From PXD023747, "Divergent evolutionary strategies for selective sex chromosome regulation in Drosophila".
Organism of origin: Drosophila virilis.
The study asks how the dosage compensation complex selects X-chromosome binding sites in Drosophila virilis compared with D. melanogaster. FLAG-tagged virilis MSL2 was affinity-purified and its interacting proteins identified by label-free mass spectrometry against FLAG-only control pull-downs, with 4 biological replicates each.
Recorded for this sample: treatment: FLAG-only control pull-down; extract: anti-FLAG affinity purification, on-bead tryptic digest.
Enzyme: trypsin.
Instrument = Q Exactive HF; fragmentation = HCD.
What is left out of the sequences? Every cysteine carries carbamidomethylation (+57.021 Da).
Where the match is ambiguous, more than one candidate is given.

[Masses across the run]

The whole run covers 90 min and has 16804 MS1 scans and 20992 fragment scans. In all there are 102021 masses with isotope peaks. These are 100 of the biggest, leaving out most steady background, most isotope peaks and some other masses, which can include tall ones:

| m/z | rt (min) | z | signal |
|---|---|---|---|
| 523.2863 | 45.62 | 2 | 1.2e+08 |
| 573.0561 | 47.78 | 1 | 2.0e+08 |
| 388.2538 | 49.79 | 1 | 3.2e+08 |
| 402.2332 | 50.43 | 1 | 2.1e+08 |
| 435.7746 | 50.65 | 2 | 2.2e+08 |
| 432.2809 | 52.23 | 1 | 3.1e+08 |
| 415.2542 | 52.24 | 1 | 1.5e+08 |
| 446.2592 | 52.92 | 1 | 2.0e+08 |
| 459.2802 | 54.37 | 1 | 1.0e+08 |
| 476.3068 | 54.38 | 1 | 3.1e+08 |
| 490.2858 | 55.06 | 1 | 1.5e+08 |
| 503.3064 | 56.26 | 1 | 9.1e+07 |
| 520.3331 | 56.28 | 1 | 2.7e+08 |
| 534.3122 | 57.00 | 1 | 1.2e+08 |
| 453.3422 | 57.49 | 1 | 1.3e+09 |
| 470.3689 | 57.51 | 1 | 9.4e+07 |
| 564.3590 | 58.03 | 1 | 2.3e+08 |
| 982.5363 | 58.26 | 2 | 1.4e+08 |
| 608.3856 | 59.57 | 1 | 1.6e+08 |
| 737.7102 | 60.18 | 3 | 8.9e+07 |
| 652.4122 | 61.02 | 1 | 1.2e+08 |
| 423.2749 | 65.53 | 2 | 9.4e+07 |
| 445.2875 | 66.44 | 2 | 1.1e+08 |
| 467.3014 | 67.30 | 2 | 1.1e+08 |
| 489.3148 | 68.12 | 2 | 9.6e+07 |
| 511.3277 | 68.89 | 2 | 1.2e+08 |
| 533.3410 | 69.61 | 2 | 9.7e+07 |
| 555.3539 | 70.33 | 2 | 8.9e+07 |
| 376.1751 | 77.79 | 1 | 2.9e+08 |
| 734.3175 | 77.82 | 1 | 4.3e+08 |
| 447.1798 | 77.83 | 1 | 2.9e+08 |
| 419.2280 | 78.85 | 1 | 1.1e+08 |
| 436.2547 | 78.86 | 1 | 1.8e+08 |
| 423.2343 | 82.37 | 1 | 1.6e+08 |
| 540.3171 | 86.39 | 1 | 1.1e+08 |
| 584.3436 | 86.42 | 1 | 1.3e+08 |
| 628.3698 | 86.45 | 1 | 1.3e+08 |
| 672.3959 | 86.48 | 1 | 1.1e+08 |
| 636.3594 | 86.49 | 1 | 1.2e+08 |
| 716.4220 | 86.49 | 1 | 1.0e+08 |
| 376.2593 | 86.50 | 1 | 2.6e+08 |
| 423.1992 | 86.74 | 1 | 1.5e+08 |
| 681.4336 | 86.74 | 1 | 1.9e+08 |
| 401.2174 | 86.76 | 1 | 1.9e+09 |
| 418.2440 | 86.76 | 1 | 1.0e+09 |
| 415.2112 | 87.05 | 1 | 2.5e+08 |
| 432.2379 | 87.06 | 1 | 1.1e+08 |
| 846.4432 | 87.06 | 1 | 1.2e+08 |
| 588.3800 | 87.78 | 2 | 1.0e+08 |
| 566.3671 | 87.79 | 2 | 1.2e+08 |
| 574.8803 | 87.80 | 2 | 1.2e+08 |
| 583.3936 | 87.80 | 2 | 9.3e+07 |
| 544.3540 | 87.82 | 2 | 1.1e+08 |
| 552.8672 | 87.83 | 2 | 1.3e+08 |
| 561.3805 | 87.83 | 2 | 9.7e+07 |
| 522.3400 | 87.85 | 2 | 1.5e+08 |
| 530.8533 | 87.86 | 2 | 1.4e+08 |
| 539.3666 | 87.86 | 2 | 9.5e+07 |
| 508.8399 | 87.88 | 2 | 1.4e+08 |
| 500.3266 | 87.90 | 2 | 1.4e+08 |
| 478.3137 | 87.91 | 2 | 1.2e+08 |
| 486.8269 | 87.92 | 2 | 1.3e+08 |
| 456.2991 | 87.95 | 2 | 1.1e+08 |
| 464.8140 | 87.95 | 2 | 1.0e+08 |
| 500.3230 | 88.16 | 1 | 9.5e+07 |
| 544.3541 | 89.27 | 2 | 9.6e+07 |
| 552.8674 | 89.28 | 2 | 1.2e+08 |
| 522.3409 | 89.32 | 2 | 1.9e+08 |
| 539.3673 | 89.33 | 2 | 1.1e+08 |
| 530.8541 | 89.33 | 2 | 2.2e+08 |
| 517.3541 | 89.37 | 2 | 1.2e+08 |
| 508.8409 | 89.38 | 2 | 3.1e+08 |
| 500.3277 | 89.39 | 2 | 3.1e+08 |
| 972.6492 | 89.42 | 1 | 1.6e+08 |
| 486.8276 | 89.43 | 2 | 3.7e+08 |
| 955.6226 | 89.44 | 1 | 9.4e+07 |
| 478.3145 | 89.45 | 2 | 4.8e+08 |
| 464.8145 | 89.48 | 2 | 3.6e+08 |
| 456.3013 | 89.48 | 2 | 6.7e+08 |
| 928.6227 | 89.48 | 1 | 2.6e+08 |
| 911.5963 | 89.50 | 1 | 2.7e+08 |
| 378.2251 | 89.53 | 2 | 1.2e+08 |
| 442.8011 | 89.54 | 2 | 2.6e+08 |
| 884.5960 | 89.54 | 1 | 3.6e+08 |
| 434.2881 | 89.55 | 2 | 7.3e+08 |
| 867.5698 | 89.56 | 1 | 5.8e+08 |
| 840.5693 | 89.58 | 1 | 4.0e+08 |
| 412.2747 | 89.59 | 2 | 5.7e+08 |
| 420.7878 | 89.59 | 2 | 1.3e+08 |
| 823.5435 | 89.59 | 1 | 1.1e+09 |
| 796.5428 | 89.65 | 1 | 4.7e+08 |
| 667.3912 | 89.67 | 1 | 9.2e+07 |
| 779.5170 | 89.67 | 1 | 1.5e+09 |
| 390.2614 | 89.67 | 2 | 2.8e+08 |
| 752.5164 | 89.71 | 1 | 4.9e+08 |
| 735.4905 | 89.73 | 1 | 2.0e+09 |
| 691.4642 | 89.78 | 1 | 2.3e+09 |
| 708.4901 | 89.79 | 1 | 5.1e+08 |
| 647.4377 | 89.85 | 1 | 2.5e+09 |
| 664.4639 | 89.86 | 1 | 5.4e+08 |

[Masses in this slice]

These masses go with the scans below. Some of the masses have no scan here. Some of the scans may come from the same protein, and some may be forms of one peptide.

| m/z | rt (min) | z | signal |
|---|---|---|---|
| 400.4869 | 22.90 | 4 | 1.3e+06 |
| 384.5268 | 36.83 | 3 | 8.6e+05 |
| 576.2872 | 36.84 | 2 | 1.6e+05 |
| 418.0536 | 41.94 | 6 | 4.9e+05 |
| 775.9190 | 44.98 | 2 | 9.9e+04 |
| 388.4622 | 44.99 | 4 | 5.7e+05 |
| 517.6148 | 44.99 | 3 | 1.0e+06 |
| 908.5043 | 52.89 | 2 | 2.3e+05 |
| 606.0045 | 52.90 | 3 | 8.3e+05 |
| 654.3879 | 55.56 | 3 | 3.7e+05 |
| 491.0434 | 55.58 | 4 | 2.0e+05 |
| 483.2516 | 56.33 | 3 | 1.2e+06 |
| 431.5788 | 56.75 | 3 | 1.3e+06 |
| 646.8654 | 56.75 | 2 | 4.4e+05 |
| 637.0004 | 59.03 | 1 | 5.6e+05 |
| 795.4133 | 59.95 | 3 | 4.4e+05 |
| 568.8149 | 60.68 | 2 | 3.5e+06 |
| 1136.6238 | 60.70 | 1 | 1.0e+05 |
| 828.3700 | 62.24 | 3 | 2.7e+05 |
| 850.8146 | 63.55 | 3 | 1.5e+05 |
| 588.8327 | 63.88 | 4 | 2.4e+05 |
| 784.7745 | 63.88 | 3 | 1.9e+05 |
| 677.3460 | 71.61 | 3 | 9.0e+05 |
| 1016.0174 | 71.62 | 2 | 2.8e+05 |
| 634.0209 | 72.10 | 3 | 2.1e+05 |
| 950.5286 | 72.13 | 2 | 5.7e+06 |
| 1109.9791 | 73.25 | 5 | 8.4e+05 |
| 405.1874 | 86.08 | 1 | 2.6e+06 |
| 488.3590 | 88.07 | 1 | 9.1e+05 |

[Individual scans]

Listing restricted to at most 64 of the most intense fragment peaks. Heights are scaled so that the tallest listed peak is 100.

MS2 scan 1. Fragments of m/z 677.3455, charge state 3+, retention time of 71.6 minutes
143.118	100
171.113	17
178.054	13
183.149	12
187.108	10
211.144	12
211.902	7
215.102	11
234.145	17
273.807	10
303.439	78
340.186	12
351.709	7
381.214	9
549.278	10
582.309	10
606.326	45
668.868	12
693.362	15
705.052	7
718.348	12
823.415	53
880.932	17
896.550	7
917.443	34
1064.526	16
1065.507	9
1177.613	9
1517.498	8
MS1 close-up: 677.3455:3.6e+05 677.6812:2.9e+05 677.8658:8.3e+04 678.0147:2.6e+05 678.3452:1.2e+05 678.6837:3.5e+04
Assignment: GIVDPLEELFSHSPGAFSK (prob. 0.99)
Source protein: MADF domain-containing protein (Dvir\GJ13939, B4LIE3)
Labelled peaks:
mz,ion
234.145,y(2)
381.214,y(3)
606.326,y(6)
693.362,y(7)
917.443,y(9)
1064.526,y(10)
1177.613,y(11)
718.348,y(13) 2+
823.415,y(15) 2+
880.932,y(16) 2+
171.113,b(2)
143.118,a(2)
183.149,PL-CO internal
187.108,VD-CO internal
211.144,PL internal
215.102,VD internal
340.186,PLE internal

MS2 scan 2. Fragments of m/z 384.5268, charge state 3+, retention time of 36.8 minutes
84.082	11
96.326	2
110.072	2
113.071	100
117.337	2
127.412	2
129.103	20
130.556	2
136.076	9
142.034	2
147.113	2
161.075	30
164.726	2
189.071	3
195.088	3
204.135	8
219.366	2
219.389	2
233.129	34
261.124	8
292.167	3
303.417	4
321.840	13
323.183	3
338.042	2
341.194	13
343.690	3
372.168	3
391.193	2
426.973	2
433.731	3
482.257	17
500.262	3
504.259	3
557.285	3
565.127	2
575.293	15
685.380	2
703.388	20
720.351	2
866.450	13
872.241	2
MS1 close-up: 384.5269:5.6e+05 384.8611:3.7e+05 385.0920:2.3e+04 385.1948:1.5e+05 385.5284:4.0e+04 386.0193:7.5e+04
Assignment: GMPYKAYHGK (prob. 0.99)
Source protein: Large ribosomal subunit protein eL21 (Dvir\GJ15013, B4LQQ0)
Labelled peaks:
mz,ion
147.113,y(1)
204.135,y(2)
341.194,y(3)
504.259,y(4)
575.293,y(5)
703.388,y(6)
866.450,y(7)
433.731,y(7) 2+
482.257,y(8) 2+
321.840,y(8) 3+
189.071,b(2)
129.103,y(1)-H2O
323.183,y(3)-H2O
343.690,y(6)-NH3 2+
161.075,a(2)
372.168,AYH internal
500.262,KAYH internal
84.082,imm(K-NH3)
110.072,imm(H)
136.076,imm(Y)

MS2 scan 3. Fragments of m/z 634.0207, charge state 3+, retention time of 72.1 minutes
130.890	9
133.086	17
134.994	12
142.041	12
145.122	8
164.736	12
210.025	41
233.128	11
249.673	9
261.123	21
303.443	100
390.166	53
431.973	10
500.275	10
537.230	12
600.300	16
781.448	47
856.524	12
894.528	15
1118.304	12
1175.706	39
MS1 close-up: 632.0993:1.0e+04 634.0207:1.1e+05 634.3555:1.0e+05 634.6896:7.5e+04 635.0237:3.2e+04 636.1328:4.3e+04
Assignment: KLEEPIALAPIPYEFVA (prob. 0.90)
Source protein: Large ribosomal subunit protein eL21 (Dvir\GJ15013, B4LQQ0)
Labelled peaks:
mz,ion
500.275,b(4)
781.448,b(7)
894.528,b(8)
1175.706,b(11)
390.166,PYE internal
600.300,PIPYE internal

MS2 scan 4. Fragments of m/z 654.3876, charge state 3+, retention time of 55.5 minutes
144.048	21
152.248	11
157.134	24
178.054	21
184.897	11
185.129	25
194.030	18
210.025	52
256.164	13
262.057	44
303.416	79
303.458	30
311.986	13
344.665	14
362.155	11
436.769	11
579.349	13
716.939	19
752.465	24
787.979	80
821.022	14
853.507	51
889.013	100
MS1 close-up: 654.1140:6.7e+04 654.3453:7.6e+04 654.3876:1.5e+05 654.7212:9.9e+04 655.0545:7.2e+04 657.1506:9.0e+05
Assignment: LAAMAAINKRPLATPPGLR (prob. 0.90)
Source protein: MADF domain-containing protein (Dvir\GJ13939, B4LIE3)
Labelled peaks:
mz,ion
716.939,y(13) 2+
752.465,y(14) 2+
787.979,y(15) 2+
853.507,y(16) 2+
889.013,y(17) 2+
185.129,b(2)
256.164,b(3)
157.134,a(2)

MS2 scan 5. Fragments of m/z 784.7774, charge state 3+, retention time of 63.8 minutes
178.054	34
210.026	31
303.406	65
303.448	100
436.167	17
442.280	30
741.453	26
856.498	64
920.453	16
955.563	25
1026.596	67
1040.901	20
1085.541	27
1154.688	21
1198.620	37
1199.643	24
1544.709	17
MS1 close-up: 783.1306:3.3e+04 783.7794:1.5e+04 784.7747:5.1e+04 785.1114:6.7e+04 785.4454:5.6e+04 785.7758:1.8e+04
Assignment: VSVREPMQTGIKAVDSLVPIGR (prob. 0.90)
Source protein: ATP synthase subunit alpha (Dvir\GJ22050, B4LIV0)
Labelled peaks:
mz,ion
741.453,y(7)
856.498,y(8)
955.563,y(9)
1026.596,y(10)
1154.688,y(11)
442.280,b(4)
1085.541,b(10)
1198.620,b(11)

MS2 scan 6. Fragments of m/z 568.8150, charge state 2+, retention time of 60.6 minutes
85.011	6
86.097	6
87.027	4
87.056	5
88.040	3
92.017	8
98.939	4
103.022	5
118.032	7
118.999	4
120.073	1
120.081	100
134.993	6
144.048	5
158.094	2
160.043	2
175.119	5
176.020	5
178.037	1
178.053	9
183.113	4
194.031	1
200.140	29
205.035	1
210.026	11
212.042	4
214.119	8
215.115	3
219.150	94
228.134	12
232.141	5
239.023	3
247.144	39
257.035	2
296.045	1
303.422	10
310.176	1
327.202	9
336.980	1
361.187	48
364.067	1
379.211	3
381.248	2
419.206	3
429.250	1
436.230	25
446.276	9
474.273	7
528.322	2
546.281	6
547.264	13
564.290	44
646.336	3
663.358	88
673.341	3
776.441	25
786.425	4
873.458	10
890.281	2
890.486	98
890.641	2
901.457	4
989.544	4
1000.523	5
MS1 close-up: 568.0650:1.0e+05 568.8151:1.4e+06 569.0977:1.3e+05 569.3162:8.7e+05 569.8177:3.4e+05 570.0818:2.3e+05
Assignment: FVNIVQGFGR (prob. 0.99)
Source protein: Ubiquitin-like domain-containing protein (Dvir\GJ22957, B4LWJ4)
Labelled peaks:
mz,ion
175.119,y(1)
232.141,y(2)
379.211,y(3)
436.230,y(4)
564.290,y(5)
663.358,y(6)
776.441,y(7)
890.486,y(8)
247.144,b(2)
361.187,b(3)
474.273,b(4)
158.094,y(1)-NH3
215.115,y(2)-NH3
419.206,y(4)-NH3
547.264,y(5)-NH3
646.336,y(6)-NH3
873.458,y(8)-NH3
219.150,a(2)
446.276,a(4)
200.140,NI-CO internal
214.119,VN internal
228.134,NI internal
327.202,VNI internal
86.097,imm(L/I)
87.056,imm(N)
120.081,imm(F)

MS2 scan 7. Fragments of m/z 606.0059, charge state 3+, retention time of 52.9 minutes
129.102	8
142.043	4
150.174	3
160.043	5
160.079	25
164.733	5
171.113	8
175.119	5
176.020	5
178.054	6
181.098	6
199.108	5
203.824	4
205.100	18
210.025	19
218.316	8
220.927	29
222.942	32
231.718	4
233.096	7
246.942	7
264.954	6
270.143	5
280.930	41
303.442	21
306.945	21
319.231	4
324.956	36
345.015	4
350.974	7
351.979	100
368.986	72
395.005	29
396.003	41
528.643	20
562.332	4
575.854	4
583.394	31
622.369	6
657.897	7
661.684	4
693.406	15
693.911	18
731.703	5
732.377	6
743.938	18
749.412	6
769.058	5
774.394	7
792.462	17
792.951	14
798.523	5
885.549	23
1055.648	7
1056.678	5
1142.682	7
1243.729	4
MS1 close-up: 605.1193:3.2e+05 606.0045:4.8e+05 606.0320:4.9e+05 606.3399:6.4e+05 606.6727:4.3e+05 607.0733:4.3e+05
Assignment: MTPTAATSGISSKPVLVR (prob. 0.99)
Source protein: MADF domain-containing protein (Dvir\GJ13939, B4LIE3)
Labelled peaks:
mz,ion
175.119,y(1)
583.394,y(5)
798.523,y(7)
885.549,y(8)
1055.648,y(10)
1142.682,y(11)
1243.729,y(12)
622.369,y(12) 2+
657.897,y(13) 2+
693.406,y(14) 2+
743.938,y(15) 2+
792.462,y(16) 2+
528.643,y(16) 3+
233.096,b(2)
205.100,a(2)
270.143,PTA internal
693.911,y(14) 2+ M+1

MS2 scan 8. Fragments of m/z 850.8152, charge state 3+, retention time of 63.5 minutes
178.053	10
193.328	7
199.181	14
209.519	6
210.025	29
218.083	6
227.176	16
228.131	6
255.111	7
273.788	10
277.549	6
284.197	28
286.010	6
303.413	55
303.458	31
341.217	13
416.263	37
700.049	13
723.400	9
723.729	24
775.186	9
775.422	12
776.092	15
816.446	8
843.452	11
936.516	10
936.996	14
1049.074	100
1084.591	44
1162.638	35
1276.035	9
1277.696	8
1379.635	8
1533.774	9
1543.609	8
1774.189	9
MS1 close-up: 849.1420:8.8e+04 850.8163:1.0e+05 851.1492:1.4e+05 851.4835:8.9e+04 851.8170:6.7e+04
Assignment: ILGVAPKADLEETGRVLSIGDGIAR (prob. 0.90)
Source protein: ATP synthase subunit alpha (Dvir\GJ22050, B4LIV0)
Labelled peaks:
mz,ion
416.263,y(4)
1049.074,y(20) 2+
1084.591,y(21) 2+
1162.638,y(23) 2+
775.422,y(23) 3+
227.176,b(2)
284.197,b(3)
199.181,a(2)
341.217,LGVA internal

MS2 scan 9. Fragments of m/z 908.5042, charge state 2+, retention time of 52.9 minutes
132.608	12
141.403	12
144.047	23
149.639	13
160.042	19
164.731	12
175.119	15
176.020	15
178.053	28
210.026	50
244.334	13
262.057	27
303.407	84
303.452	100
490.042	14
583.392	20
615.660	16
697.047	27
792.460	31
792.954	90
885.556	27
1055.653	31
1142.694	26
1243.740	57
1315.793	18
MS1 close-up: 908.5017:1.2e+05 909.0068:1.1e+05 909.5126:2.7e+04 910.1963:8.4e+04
Same neutral mass as scan 7, at another charge and at about the same time. Shared peaks include that scan's y(1), y(5), y(8), y(10), y(11), y(12) and y(16) 2+.
Assignment: MTPTAATSGISSKPVLVR (prob. 0.90)
Source protein: MADF domain-containing protein (Dvir\GJ13939, B4LIE3)
Labelled peaks:
mz,ion
175.119,y(1)
583.392,y(5)
885.556,y(8)
1055.653,y(10)
1142.694,y(11)
1243.740,y(12)
792.460,y(16) 2+

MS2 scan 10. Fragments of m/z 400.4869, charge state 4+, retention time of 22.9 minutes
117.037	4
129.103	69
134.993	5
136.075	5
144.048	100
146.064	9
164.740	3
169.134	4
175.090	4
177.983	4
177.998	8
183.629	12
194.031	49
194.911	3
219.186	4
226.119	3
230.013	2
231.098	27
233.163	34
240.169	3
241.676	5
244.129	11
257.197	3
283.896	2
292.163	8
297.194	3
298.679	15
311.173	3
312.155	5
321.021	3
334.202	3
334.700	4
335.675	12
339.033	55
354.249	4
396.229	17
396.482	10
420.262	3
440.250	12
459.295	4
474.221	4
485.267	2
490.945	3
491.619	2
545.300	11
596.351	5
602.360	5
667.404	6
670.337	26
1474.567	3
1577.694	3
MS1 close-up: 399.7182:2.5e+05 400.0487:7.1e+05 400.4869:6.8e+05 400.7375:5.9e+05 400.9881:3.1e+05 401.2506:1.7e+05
Assignment: unknown

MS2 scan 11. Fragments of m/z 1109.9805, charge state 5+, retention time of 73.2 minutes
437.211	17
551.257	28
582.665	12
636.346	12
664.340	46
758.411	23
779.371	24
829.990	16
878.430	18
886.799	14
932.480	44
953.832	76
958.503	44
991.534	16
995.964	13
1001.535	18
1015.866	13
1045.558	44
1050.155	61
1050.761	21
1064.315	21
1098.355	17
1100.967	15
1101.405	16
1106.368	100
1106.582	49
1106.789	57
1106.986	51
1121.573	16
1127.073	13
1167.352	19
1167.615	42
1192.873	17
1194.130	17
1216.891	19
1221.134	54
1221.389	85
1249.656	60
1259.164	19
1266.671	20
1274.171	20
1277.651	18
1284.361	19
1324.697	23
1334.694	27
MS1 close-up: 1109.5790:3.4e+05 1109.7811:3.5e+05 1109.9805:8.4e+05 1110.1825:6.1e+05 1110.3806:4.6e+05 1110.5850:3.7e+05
Assignment: unassigned

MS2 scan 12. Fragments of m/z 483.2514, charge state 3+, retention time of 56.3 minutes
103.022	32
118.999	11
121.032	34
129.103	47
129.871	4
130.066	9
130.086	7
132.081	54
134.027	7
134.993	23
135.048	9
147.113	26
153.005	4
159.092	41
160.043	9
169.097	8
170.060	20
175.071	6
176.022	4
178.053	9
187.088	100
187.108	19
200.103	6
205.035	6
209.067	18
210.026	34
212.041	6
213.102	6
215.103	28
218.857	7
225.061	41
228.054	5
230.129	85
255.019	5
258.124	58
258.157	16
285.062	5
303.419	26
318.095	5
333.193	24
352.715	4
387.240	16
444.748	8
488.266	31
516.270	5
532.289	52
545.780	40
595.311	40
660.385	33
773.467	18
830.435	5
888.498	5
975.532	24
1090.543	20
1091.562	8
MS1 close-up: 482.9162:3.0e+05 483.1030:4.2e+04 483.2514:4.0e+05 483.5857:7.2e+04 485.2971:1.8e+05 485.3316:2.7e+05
Assignment: unknown

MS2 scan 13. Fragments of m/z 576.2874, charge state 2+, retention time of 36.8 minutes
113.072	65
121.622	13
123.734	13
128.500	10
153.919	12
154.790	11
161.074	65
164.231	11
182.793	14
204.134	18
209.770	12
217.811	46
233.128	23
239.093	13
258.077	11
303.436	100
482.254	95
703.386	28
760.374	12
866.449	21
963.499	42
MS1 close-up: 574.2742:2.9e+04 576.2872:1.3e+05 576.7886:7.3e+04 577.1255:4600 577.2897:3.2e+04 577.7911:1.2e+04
Same neutral mass as scan 2, at another charge and at about the same time. Shared peaks include scan 2's y(2), y(6), y(7) and y(8) 2+.
Assignment: GMPYKAYHGK (prob. 0.90)
Source protein: Large ribosomal subunit protein eL21 (Dvir\GJ15013, B4LQQ0)
Labelled peaks:
mz,ion
204.134,y(2)
703.386,y(6)
866.449,y(7)
963.499,y(8)
482.254,y(8) 2+
161.074,a(2)
760.374,PYKAYH internal

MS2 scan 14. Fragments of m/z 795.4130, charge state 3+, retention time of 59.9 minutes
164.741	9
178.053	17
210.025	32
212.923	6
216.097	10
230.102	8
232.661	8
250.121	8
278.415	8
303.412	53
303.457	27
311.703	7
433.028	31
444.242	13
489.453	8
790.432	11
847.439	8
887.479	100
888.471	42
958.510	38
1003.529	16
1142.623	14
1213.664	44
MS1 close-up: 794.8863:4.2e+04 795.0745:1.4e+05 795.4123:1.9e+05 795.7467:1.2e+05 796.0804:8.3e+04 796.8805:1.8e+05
Assignment: YSQSPVGSNHIAAIAPGNSLLMR isolated at M+1 (prob. 0.55); else YSQSPVGSN[+0.9840]HIAAIAPGNSLLMR (prob. 0.05)
Source protein: MADF domain-containing protein (Dvir\GJ13939, B4LIE3), if the peptide is right
Labelled peaks (first sequence):
mz,ion
790.432,y(7)
887.479,y(8)
444.242,y(8) 2+
958.510,y(9)
1142.623,y(11)
1213.664,y(12)
216.097,SQ internal

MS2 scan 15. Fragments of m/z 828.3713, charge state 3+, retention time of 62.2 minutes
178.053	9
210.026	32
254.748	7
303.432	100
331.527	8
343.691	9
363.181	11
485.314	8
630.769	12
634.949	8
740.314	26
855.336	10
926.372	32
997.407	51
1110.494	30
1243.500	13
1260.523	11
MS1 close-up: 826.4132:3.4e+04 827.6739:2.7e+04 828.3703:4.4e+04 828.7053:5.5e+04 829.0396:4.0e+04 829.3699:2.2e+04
Assignment: QQAGREDSEMAGIIAADDFDMGR (prob. 0.90)
Source protein: MADF domain-containing protein (Dvir\GJ13939, B4LIE3)
Labelled peaks:
mz,ion
363.181,y(3)
740.314,y(6)
855.336,y(7)
926.372,y(8)
997.407,y(9)
1110.494,y(10)
1260.523,b(12)
630.769,b(12) 2+
1243.500,b(12)-NH3

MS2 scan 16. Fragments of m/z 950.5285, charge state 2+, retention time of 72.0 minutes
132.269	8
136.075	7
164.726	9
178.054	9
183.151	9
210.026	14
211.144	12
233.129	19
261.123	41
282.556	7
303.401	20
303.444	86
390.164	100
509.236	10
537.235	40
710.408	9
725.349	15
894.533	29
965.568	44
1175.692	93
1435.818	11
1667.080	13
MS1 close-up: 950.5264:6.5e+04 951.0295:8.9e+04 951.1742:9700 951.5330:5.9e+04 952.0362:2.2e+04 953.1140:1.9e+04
Assignment: KLEEPIALAPIPYEFVA (prob. 0.90)
Source protein: Large ribosomal subunit protein eL21 (Dvir\GJ15013, B4LQQ0)
Labelled peaks:
mz,ion
725.349,y(6)
710.408,b(6)
894.533,b(8)
965.568,b(9)
1175.692,b(11)
1435.818,b(13)
390.164,PYE internal
537.235,PYEF internal
136.075,imm(Y)

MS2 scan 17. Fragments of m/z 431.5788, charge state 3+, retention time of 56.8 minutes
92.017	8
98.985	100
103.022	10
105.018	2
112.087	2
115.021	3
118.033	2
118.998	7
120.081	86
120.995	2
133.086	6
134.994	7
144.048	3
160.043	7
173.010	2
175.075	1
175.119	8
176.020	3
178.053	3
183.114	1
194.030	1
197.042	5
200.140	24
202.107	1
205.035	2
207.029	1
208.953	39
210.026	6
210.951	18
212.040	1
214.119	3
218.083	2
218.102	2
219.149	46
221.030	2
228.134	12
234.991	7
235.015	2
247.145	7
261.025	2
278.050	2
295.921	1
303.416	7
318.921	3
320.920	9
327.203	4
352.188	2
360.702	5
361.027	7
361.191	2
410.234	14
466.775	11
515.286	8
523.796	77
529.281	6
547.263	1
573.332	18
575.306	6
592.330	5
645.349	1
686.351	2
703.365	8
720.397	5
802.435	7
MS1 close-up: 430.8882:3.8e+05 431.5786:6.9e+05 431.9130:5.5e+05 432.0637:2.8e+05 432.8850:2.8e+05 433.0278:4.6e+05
Relative to scan 6, this peptide measures about 156.10 Da heavier. Shared peaks include that scan's b(2), b(3) and y(1). Moved by the same mass: scan 6's y(4) to 592.330 (y(5) here), y(5) to 720.397 (y(6) here).
Assignment: FVNIVQGFGRR (prob. 0.99)
Source protein: Ubiquitin-like domain-containing protein (Dvir\GJ22957, B4LWJ4)
Labelled peaks:
mz,ion
175.119,y(1)
592.330,y(5)
720.397,y(6)
360.702,y(6) 2+
410.234,y(7) 2+
466.775,y(8) 2+
523.796,y(9) 2+
247.145,b(2)
361.191,b(3)
573.332,b(5)
575.306,y(5)-NH3
703.365,y(6)-NH3
352.188,y(6)-NH3 2+
802.435,y(7)-NH3
515.286,y(9)-NH3 2+
219.149,a(2)
200.140,NI-CO internal
214.119,VN internal
228.134,NI internal
327.203,VNI internal
112.087,imm(R-NH3)
120.081,imm(F)

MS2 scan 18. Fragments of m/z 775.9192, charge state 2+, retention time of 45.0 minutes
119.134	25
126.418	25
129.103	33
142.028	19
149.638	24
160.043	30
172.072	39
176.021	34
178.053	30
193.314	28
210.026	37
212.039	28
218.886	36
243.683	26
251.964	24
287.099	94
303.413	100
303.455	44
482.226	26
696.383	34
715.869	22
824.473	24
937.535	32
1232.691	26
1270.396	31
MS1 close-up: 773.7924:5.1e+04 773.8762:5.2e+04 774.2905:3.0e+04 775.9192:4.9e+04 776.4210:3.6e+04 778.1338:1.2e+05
Assignment: NGDIVDIKGHGAVQK (prob. 0.90)
Source protein: Large ribosomal subunit protein eL21 (Dvir\GJ15013, B4LQQ0)
Labelled peaks:
mz,ion
696.383,y(7)
824.473,y(8)
172.072,b(2)
287.099,b(3)
129.103,y(1)-H2O
482.226,b(5)-NH3

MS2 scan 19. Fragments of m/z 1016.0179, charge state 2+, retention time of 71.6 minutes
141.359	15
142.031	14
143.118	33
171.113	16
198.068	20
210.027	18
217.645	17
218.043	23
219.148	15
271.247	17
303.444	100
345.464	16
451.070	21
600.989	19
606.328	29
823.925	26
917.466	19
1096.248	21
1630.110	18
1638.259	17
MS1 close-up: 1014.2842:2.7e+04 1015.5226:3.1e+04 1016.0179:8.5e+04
Assignment: GIVDPLEELFSHSPGAFSK isolated at M+1 (prob. 0.60)
Source protein: MADF domain-containing protein (Dvir\GJ13939, B4LIE3), if the peptide is right
Labelled peaks:
mz,ion
606.328,y(6)
917.466,y(9)
171.113,b(2)
143.118,a(2)

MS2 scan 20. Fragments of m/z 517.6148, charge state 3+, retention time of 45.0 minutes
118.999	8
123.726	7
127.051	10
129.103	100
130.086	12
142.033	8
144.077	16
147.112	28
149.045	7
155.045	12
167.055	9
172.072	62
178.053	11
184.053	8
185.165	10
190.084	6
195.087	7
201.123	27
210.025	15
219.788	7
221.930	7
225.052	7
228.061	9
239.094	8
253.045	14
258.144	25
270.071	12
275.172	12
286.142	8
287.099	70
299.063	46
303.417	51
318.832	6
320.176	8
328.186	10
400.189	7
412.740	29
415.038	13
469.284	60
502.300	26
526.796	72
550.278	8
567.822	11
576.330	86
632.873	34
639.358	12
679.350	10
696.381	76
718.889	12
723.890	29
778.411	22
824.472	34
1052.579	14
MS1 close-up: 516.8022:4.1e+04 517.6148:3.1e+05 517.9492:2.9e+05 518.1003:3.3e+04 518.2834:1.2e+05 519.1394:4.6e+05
The same neutral mass as scan 18, at another charge and at about the same time. Recurring here: that scan's b(2), b(3), y(7) and y(8).
Assignment: NGDIVDIKGHGAVQK (prob. 0.99)
Source protein: Large ribosomal subunit protein eL21 (Dvir\GJ15013, B4LQQ0)
Labelled peaks:
mz,ion
147.112,y(1)
275.172,y(2)
502.300,y(5)
639.358,y(6)
696.381,y(7)
824.472,y(8)
412.740,y(8) 2+
469.284,y(9) 2+
1052.579,y(10)
526.796,y(10) 2+
576.330,y(11) 2+
632.873,y(12) 2+
718.889,y(14) 2+
172.072,b(2)
287.099,b(3)
129.103,y(1)-H2O
130.086,y(1)-NH3
258.144,y(2)-NH3
679.350,y(7)-NH3
567.822,y(11)-NH3 2+
155.045,b(2)-NH3
270.071,b(3)-NH3
144.077,a(2)
195.087,GH internal
286.142,GDI internal
328.186,DIV internal

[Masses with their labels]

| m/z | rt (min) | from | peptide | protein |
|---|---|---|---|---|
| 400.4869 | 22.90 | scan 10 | unknown | - |
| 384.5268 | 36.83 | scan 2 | GMPYKAYHGK | Large ribosomal subunit protein eL21 (B4LQQ0) |
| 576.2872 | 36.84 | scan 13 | GMPYKAYHGK | Large ribosomal subunit protein eL21 (B4LQQ0) |
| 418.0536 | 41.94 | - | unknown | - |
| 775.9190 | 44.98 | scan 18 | NGDIVDIKGHGAVQK | Large ribosomal subunit protein eL21 (B4LQQ0) |
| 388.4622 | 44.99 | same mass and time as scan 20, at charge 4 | NGDIVDIKGHGAVQK | Large ribosomal subunit protein eL21 (B4LQQ0) |
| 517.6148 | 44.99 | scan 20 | NGDIVDIKGHGAVQK | Large ribosomal subunit protein eL21 (B4LQQ0) |
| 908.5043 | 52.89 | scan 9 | MTPTAATSGISSKPVLVR | MADF domain-containing protein (B4LIE3) |
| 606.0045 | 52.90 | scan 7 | MTPTAATSGISSKPVLVR | MADF domain-containing protein (B4LIE3) |
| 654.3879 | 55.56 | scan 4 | LAAMAAINKRPLATPPGLR | MADF domain-containing protein (B4LIE3) |
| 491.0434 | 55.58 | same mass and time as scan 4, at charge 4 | LAAMAAINKRPLATPPGLR | MADF domain-containing protein (B4LIE3) |
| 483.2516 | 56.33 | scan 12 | unknown | - |
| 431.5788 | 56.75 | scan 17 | FVNIVQGFGRR | Ubiquitin-like domain-containing protein (B4LWJ4) |
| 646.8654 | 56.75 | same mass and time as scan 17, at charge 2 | FVNIVQGFGRR | Ubiquitin-like domain-containing protein (B4LWJ4) |
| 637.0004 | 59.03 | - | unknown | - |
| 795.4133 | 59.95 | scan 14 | YSQSPVGSNHIAAIAPGNSLLMR isolated at M+1 (uncertain) | MADF domain-containing protein (B4LIE3), if the peptide is right |
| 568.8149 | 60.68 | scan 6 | FVNIVQGFGR | Ubiquitin-like domain-containing protein (B4LWJ4) |
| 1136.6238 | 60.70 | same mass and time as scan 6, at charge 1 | FVNIVQGFGR | Ubiquitin-like domain-containing protein (B4LWJ4) |
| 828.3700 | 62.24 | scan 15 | QQAGREDSEMAGIIAADDFDMGR | MADF domain-containing protein (B4LIE3) |
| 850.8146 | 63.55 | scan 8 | ILGVAPKADLEETGRVLSIGDGIAR | ATP synthase subunit alpha (B4LIV0) |
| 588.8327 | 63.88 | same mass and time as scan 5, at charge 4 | VSVREPMQTGIKAVDSLVPIGR | ATP synthase subunit alpha (B4LIV0) |
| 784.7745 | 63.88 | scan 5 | VSVREPMQTGIKAVDSLVPIGR | ATP synthase subunit alpha (B4LIV0) |
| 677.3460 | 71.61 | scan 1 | GIVDPLEELFSHSPGAFSK | MADF domain-containing protein (B4LIE3) |
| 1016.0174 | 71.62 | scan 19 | GIVDPLEELFSHSPGAFSK isolated at M+1 (uncertain) | MADF domain-containing protein (B4LIE3), if the peptide is right |
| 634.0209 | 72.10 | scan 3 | KLEEPIALAPIPYEFVA | Large ribosomal subunit protein eL21 (B4LQQ0) |
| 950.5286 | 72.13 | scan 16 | KLEEPIALAPIPYEFVA | Large ribosomal subunit protein eL21 (B4LQQ0) |
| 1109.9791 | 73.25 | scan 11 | unknown | - |
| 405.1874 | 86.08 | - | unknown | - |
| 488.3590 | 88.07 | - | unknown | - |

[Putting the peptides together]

- Scans 1, 4, 7, 9 and 15: 4 peptides of MADF domain-containing protein (Dvir\GJ13939, B4LIE3). These scans cover residues 452-470, 780-816 and 1036-1058 of its 1077 residues. Scans 14 and 19 may belong here too.
- Scans 2, 3, 13, 16, 18 and 20: 3 peptides of Large ribosomal subunit protein eL21 (Dvir\GJ15013, B4LQQ0). These scans cover residues 36-60 and 143-159 of its 159 residues.
- Scans 5 and 8: 2 peptides of ATP synthase subunit alpha (Dvir\GJ22050, B4LIV0). These scans cover residues 56-80 and 180-201 of its 550 residues.
- Scans 6 and 17: 2 peptides of Ubiquitin-like domain-containing protein (Dvir\GJ22957, B4LWJ4). These scans cover residues 114-124 of its 132 residues.